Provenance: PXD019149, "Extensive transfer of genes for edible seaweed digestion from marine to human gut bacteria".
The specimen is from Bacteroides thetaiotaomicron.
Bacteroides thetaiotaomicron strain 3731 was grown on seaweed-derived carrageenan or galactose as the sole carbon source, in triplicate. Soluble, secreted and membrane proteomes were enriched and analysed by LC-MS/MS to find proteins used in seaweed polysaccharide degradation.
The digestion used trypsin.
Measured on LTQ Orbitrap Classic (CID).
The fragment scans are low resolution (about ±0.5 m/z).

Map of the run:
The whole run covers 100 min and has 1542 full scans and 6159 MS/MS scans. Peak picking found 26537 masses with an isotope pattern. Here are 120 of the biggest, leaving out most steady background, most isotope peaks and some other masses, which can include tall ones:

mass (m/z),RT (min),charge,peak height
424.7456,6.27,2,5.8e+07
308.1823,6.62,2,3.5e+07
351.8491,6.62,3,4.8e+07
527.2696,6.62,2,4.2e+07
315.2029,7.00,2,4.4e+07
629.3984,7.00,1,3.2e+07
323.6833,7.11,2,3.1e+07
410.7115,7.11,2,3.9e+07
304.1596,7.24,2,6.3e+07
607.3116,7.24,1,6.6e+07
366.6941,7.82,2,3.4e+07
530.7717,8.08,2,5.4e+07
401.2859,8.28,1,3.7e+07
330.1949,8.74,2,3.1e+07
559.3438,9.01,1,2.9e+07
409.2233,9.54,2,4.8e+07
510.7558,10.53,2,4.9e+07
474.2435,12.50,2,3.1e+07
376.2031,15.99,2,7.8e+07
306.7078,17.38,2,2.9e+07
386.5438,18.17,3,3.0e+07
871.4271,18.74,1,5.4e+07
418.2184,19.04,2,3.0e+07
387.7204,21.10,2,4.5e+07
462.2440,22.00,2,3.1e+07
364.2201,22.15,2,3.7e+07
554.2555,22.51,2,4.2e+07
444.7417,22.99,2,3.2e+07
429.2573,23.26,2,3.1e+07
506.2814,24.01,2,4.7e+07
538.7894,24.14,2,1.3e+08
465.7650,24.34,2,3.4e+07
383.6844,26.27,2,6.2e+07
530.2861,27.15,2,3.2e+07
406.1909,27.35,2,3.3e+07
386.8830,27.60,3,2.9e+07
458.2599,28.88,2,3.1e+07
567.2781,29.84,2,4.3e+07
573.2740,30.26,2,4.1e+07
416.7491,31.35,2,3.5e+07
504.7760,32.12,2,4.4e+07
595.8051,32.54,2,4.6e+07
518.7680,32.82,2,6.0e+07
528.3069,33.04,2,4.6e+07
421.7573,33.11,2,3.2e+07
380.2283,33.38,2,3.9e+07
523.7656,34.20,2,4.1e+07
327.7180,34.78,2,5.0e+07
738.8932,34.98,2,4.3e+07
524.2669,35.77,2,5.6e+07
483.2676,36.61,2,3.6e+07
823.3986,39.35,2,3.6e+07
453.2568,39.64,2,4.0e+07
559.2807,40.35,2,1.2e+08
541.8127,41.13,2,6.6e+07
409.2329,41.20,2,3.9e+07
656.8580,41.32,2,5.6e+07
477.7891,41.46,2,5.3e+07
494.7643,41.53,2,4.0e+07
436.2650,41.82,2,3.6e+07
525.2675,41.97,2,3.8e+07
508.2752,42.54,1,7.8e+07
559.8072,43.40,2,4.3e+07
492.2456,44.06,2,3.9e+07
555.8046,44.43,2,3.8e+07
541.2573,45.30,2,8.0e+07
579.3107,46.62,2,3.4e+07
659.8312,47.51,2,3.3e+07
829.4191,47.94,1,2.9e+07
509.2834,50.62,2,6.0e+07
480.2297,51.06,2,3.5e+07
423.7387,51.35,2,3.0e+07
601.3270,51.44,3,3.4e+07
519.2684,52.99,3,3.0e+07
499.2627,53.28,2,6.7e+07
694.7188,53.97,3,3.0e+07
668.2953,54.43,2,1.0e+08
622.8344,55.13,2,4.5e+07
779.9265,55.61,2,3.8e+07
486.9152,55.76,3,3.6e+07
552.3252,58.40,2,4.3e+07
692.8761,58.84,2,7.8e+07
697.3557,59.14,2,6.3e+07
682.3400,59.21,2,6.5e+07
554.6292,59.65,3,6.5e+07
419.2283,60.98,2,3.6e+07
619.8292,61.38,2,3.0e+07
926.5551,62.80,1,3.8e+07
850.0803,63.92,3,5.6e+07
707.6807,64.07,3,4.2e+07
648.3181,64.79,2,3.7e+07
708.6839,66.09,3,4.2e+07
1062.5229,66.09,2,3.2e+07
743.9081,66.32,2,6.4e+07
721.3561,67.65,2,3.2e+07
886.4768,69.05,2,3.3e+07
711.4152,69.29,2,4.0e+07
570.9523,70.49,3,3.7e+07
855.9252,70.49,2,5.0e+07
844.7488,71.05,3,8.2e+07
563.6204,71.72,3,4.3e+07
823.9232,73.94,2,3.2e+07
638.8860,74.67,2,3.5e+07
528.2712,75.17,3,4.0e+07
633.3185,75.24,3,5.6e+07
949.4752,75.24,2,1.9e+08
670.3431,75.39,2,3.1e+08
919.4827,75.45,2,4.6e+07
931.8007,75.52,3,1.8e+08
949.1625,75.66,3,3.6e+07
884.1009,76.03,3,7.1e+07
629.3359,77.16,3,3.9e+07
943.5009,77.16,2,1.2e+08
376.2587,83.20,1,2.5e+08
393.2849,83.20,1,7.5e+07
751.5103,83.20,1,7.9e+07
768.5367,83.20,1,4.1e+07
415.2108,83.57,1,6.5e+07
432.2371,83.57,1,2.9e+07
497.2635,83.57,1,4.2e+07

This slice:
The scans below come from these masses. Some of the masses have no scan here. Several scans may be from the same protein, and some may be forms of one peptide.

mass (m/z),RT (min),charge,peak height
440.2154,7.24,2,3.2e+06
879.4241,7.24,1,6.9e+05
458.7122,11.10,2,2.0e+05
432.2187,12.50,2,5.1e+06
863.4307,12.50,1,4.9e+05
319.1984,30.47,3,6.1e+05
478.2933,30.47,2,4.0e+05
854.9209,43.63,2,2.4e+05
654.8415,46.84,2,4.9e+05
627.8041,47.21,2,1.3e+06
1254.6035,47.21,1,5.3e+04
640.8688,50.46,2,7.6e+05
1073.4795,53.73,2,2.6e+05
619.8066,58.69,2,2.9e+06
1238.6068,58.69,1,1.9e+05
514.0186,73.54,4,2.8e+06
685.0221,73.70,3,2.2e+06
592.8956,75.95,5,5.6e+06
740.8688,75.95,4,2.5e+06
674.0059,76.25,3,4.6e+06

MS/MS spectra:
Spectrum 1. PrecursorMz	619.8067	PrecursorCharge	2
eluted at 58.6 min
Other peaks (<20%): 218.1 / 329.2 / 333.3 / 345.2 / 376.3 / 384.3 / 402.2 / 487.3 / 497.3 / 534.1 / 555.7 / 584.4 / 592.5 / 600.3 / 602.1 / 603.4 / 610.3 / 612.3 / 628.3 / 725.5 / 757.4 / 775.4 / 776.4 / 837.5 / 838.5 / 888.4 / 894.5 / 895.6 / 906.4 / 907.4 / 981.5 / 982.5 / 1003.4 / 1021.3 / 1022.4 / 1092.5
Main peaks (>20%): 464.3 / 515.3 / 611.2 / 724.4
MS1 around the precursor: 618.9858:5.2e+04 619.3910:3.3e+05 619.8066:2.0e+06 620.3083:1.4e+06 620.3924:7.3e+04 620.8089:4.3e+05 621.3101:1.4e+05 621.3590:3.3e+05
Rank 1: AGESGILFMDAK
Match confidence: 0.99
Marked peaks: y2 (218.1), y3 (333.3), b4 (345.2), b5-H2O (384.3), b5 (402.2), y4 (464.3), a6 (487.3), b6-H2O (497.3), b6 (515.3), y10++ (555.7), y11++ (584.4), a7 (600.3), b7-H2O (610.3), b7 (628.3), y6 (724.4), y6 M+1 (725.5), b8-H2O (757.4), b8 (775.4), b8 M+1 (776.4), y7 (837.5), y7 M+1 (838.5), b9-H2O (888.4), y8 (894.5), y8 M+1 (895.6), b9 (906.4), b9 M+1 (907.4), y9 (981.5), y9 M+1 (982.5), b10-H2O (1003.4), b10 (1021.3), b10 M+1 (1022.4), b11 (1092.5)

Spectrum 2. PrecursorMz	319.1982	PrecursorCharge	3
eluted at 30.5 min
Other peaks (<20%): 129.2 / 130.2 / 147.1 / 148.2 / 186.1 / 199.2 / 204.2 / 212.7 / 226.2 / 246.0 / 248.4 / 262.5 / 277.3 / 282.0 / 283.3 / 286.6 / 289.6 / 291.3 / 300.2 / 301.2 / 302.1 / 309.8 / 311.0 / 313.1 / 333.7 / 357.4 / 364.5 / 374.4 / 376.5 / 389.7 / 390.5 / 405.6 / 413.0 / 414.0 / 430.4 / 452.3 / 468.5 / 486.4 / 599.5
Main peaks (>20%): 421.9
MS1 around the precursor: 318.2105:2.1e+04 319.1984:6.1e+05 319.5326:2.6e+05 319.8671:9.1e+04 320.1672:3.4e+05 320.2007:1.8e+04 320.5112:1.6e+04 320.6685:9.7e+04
Rank 1: IDKIEPLK
Match confidence: 0.98
Marked peaks: y1-H2O (129.2), y3 (357.4), y6++ (364.5), y7-H2O++ (413.0), y7++ (421.9), y4 (486.4)

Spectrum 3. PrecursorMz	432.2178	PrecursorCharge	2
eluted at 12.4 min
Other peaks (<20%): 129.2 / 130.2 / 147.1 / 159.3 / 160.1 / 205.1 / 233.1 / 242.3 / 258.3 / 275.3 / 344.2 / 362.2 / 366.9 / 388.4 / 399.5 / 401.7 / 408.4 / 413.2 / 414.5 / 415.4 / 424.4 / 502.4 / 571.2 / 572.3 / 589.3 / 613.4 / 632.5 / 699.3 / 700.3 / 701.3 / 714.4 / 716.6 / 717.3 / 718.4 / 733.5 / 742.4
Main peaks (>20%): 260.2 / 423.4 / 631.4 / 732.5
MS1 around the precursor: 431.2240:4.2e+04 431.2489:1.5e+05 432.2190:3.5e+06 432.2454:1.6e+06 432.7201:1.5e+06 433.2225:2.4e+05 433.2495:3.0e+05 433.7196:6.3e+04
Rank 1: MTENLQK
Match confidence: 0.99
Marked peaks: y1-H2O (129.2), y1 (147.1), a2 (205.1), b2 (233.1), y2 (275.3), b3-H2O (344.2), b3 (362.2), precursor-H2O++ (423.4), y4 (502.4), b5 (589.3), y5 (631.4), y5 M+1 (632.5), b6-H2O (699.3), b6-NH3 (700.3), b6-NH3 M+1 (701.3), y6-H2O (714.4), b6 (717.3), y6 (732.5), y6 M+1 (733.5)

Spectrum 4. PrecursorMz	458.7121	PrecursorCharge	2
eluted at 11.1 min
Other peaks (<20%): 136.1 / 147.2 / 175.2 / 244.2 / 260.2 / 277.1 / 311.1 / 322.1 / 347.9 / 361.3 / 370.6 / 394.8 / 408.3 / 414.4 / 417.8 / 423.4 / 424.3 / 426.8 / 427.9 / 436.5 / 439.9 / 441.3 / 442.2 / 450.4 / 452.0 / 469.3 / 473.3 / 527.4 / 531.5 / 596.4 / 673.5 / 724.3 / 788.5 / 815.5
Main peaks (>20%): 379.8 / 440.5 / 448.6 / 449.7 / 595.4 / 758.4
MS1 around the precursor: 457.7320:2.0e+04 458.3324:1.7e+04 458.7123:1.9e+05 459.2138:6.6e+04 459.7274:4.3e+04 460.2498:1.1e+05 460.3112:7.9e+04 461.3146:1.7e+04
Rank 1: TGYM[+15.9949]SSVR
Match confidence: 0.99
Marked peaks: immonium Y (136.1), y1 (175.2), y3 (361.3), y6++ (379.8), y7++ (408.3), precursor-H2O++ (449.7), b4 (469.3), y5 (595.4), y5 M+1 (596.4), y6 (758.4), y7 (815.5)

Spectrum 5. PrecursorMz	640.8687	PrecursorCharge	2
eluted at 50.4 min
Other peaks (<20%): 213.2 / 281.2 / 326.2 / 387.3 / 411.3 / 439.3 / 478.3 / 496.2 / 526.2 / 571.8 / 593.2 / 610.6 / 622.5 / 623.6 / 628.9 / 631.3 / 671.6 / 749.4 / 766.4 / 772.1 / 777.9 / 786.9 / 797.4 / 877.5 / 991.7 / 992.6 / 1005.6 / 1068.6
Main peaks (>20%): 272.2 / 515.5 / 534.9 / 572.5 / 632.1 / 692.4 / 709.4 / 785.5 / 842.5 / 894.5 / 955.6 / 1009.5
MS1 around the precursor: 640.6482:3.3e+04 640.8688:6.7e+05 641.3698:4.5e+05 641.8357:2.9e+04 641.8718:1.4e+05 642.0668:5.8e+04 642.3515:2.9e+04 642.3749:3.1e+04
Rank 1: VILIGNVGQDPR
Match confidence: 0.99
Marked peaks: b2 (213.2), y2 (272.2), b3 (326.2), y3 (387.3), a4 (411.3), b4 (439.3), b5-H2O or y9++ (478.3), b5 (496.2), y4 (515.5), y10++ (534.9), y5 (572.5), b6 (610.6), precursor-H2O++ (632.1), y6 (671.6), b7 (709.4), b8-NH3 (749.4), b8 (766.4), y7 (785.5), y8 (842.5), b9-NH3 (877.5), b9 (894.5), y9 (955.6), b10-H2O (991.7), b10-NH3 (992.6), b10 (1009.5), y10 (1068.6)

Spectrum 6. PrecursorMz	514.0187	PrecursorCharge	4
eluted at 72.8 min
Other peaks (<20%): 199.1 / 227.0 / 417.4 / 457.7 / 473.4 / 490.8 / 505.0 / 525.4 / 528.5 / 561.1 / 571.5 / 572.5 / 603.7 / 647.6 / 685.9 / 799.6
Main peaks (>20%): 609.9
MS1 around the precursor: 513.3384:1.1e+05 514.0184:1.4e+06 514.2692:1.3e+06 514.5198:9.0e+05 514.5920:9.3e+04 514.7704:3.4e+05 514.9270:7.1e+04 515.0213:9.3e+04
Rank 1: LIDELVHLASEEKDNATR
Match confidence: 0.99
Marked peaks: a2 (199.1), b2 (227.0), y15+++ (571.5), y16+++ (609.9), y17+++ (647.6)

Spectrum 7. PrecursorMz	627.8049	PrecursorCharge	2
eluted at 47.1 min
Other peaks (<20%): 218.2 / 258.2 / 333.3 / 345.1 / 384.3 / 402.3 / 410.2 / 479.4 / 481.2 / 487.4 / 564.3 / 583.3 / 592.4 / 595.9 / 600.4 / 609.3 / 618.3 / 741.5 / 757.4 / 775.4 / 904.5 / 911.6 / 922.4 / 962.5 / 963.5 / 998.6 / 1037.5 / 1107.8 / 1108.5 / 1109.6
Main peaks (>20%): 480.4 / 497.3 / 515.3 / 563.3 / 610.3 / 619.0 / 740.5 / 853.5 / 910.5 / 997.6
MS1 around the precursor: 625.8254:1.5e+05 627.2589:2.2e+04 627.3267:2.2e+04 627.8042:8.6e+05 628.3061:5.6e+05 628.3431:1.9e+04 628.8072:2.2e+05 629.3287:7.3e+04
Relative to scan 1, this peptide measures about 16.00 Da heavier. Recurring here: that scan's b4, b5, b6, b8, y2 and y3. Moved by the same mass: scan 1's b9 to 922.4, b10 to 1037.5, b11 to 1108.5, y4 to 480.4, y6 to 740.5.
Rank 1: AGESGILFM[+15.9949]DAK
Match confidence: 0.99
Marked peaks: y2 (218.2), b3 (258.2), y3 (333.3), b4 (345.1), b5-H2O (384.3), b5 (402.3), y4 (480.4), y4 M+1 (481.2), b6-H2O (497.3), b6 (515.3), y11-H2O++ (583.3), y11++ (592.4), a7 (600.4), y5-H2O (609.3), y5-NH3 or b7-H2O (610.3), precursor-H2O++ (619.0), y6 (740.5), y6 M+1 (741.5), b8-H2O (757.4), b8 (775.4), y7 (853.5), b9-H2O (904.5), y8 (910.5), y8 M+1 (911.6), b9 (922.4), y9 (997.6), y9 M+1 (998.6), b10 (1037.5), b11 (1108.5)

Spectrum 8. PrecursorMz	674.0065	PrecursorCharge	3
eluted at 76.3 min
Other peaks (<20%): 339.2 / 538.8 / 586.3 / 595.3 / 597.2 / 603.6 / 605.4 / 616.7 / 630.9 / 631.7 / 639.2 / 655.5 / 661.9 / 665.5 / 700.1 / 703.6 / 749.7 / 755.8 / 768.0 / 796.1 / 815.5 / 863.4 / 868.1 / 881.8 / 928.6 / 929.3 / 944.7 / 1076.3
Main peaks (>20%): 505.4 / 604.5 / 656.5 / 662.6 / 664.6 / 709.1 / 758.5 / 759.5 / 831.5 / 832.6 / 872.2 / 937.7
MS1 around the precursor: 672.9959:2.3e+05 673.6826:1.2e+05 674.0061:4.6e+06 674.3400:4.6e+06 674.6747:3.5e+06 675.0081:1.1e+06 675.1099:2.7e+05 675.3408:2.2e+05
Rank 1: EQVEEEANFLNIVNLMK
Match confidence: 0.99
Marked peaks: b3-H2O (339.2), y4 (505.4), b9++ (538.8), b10-H2O++ or y5-H2O (586.3), b10++ (595.3), y10++ (603.6), y5 (604.5), y5 M+1 (605.4), y11++ (639.2), b12-H2O++ (700.1), y12++ (703.6), b12++ (709.1), b13-H2O++ (749.7), b13++ (758.5), y13++ (768.0), b7 or b14++ (815.5), y7 (831.5), b15++ (872.2), b16-H2O++ (928.6), b8 (929.3), b16++ (937.7), y8 (944.7), b9 (1076.3)

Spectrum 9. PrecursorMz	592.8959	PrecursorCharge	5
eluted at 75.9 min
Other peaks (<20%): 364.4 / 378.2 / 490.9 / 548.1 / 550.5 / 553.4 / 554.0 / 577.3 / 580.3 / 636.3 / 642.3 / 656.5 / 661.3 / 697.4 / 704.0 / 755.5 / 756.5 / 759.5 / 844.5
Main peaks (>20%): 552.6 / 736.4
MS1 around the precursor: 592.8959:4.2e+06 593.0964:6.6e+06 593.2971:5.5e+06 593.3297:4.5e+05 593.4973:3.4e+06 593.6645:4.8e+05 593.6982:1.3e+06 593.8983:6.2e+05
Rank 1: VDKVDVVPQGWGSPTEVFEHALEHER
Match confidence: 0.90
Marked peaks: y15+++ (580.3), y16+++ (642.3), b6 (656.5), y17+++ (661.3), b20+++ or y19+++ (736.4), b7 (755.5), b7 M+1 (756.5)

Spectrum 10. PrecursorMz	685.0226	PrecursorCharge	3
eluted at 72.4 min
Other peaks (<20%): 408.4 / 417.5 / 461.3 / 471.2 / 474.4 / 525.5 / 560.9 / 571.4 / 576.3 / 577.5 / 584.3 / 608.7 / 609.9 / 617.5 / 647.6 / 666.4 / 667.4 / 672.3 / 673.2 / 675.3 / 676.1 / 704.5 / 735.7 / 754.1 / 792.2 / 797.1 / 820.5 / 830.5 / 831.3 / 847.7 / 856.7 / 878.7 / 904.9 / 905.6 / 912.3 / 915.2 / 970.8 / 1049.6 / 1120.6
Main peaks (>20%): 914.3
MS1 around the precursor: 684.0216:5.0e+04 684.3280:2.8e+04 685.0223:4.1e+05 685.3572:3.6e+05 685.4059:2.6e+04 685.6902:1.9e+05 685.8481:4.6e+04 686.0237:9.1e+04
Rank 1: LIDELVHLASEEKDNATR
Match confidence: 0.99
Marked peaks: y7++ (417.5), y4 (461.3), b4 (471.2), y9++ (525.5), y10++ (560.9), y5 (576.3), y5 M+1 (577.5), y16+++ (609.9), y11++ (617.5), y17+++ (647.6), y13++ (735.7), y14++ (792.2), b14++ (797.1), y15++ (856.7), y16++ (914.3), y17++ (970.8), y9 (1049.6), y10 (1120.6)

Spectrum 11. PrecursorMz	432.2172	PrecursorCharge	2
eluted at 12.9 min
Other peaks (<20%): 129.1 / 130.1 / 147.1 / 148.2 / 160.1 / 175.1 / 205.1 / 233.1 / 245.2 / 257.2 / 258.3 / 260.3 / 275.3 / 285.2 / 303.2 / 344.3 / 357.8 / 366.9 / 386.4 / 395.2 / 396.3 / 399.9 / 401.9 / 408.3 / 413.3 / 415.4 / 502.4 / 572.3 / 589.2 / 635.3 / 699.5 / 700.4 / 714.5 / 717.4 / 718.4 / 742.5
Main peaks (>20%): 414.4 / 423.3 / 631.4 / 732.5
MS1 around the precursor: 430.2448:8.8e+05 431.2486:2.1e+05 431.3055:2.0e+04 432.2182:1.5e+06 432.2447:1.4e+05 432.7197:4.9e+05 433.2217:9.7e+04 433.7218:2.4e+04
The same precursor as scan 3. The peaks in common include scan 3's b2, b5, b6, y1, y2, y4, y5 and y6.
Rank 1: MTENLQK
Match confidence: 0.99
Marked peaks: y1-H2O (129.1), y1-NH3 (130.1), y1 (147.1), a2 (205.1), b2 (233.1), y2-H2O (257.2), y2-NH3 (258.3), y2 (275.3), precursor-H2O++ (423.3), y4 (502.4), b5-NH3 (572.3), b5 (589.2), y5 (631.4), b6-H2O (699.5), b6-NH3 (700.4), y6-H2O (714.5), b6 (717.4), b6 M+1 (718.4), y6 (732.5)

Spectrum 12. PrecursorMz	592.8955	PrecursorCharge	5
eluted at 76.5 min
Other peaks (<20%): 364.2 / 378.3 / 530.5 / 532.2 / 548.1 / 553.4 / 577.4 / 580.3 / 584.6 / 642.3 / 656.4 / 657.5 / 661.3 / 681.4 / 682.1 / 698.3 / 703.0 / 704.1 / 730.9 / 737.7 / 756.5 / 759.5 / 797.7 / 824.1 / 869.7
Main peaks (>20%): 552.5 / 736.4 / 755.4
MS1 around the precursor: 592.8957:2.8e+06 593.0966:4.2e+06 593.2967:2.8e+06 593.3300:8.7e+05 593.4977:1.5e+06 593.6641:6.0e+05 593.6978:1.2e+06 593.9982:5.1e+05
Rank 1: VDKVDVVPQGWGSPTEVFEHALEHER
Match confidence: 0.90
Marked peaks: b6 (656.4), b6 M+1 (657.5), b7 (755.4), b7 M+1 (756.5)

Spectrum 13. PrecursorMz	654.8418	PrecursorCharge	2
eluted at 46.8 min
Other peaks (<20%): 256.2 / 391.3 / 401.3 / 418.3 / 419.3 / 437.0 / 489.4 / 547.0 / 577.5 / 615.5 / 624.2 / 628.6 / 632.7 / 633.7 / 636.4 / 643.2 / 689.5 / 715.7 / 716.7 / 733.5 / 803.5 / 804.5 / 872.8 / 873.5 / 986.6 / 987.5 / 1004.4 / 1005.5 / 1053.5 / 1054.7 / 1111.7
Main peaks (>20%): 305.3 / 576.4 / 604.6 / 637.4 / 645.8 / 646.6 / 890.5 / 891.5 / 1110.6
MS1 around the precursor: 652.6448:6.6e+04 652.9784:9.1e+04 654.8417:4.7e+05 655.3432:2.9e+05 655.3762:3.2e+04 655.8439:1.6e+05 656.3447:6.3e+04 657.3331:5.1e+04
Rank 1: TPGYSNLSAITGK
Match confidence: 0.99
Marked peaks: b3 (256.2), y3 (305.3), a4 (391.3), y4 (418.3), b4 (419.3), y5 (489.4), y6 (576.4), y6 M+1 (577.5), y12++ (604.6), precursor-H2O++ (645.8), y7 (689.5), b7 (733.5), y8 (803.5), y8 M+1 (804.5), y9 (890.5), b10-H2O (986.6), b10 (1004.4), b10 M+1 (1005.5), y10 (1053.5), y10 M+1 (1054.7), y11 (1110.6), y11 M+1 (1111.7)

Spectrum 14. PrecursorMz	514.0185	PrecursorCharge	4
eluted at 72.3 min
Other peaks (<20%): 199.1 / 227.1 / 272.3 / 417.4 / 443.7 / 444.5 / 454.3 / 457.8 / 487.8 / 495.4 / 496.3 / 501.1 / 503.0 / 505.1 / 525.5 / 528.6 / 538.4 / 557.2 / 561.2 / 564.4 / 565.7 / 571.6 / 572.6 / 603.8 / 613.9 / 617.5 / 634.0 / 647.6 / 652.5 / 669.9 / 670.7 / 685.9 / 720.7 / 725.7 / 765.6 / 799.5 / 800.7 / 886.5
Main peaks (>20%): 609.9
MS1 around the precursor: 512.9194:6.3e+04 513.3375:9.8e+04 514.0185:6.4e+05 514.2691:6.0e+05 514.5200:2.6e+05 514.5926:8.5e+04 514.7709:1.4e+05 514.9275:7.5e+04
Same precursor as scan 6 and at about the same time. The peaks in common include that scan's b2, y16+++ and y17+++.
Rank 1: LIDELVHLASEEKDNATR
Match confidence: 0.99
Marked peaks: a2 (199.1), b2 (227.1), y7++ (417.4), b9++ (503.0), y9++ (525.5), y16+++ (609.9), y17+++ (647.6)

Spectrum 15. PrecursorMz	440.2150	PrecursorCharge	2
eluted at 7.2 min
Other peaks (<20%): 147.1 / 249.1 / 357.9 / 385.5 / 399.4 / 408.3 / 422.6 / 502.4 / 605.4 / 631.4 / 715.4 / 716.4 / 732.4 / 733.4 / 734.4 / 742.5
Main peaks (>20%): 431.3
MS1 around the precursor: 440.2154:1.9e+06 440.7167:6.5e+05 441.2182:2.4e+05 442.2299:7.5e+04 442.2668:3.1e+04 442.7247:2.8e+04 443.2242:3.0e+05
Relative to scan 3, the neutral mass is about 15.99 Da heavier. Recurring here: scan 3's y5. Moved by the same mass: that scan's b2 to 249.1, b6 to 733.4.
Rank 1: M[+15.9949]TENLQK
Match confidence: 0.99
Marked peaks: b2 (249.1), precursor-H2O++ (431.3), y5 (631.4), b6 (733.4), b6 M+1 (734.4)

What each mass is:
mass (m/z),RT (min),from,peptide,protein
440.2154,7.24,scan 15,M[+15.9949]TENLQK,Ferritin (A0A0P0ESW6)
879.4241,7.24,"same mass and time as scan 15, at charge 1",M[+15.9949]TENLQK,Ferritin (A0A0P0ESW6)
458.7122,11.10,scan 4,TGYM[+15.9949]SSVR,pfp
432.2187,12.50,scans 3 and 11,MTENLQK,Ferritin (A0A0P0ESW6)
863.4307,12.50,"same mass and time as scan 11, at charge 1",MTENLQK,Ferritin (A0A0P0ESW6)
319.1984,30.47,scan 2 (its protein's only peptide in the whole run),IDKIEPLK,DUF4160 domain-containing protein (A0A414HSH9) (rests on one peptide)
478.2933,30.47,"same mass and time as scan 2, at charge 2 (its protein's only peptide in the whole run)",IDKIEPLK,DUF4160 domain-containing protein (A0A414HSH9) (rests on one peptide)
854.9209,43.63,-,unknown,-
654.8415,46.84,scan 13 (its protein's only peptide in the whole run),TPGYSNLSAITGK,DUF4465 domain-containing protein (A0A6I0S6U1) (rests on one peptide)
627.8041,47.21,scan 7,AGESGILFM[+15.9949]DAK,Ferritin (A0A0P0ESW6)
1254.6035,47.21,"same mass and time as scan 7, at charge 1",AGESGILFM[+15.9949]DAK,Ferritin (A0A0P0ESW6)
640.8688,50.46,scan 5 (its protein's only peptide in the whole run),VILIGNVGQDPR,ssb (rests on one peptide)
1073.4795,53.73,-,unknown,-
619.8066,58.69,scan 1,AGESGILFMDAK,Ferritin (A0A0P0ESW6)
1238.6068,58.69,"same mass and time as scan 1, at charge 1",AGESGILFMDAK,Ferritin (A0A0P0ESW6)
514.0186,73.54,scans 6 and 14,LIDELVHLASEEKDNATR,Ferritin (A0A0P0ESW6)
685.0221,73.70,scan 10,LIDELVHLASEEKDNATR,Ferritin (A0A0P0ESW6)
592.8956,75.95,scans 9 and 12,VDKVDVVPQGWGSPTEVFEHALEHER,Ferritin (A0A0P0ESW6)
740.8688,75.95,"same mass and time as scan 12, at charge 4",VDKVDVVPQGWGSPTEVFEHALEHER,Ferritin (A0A0P0ESW6)
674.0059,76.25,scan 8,EQVEEEANFLNIVNLMK,Ferritin (A0A0P0ESW6)

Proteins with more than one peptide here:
- Scans 1, 3, 6, 7, 8, 9, 10, 11, 12, 14 and 15: 5 peptides of Ferritin (DW011_06335, A0A0P0ESW6). These scans cover residues 1-7, 69-94, 99-116, 125-141 and 143-154 of its 160 residues.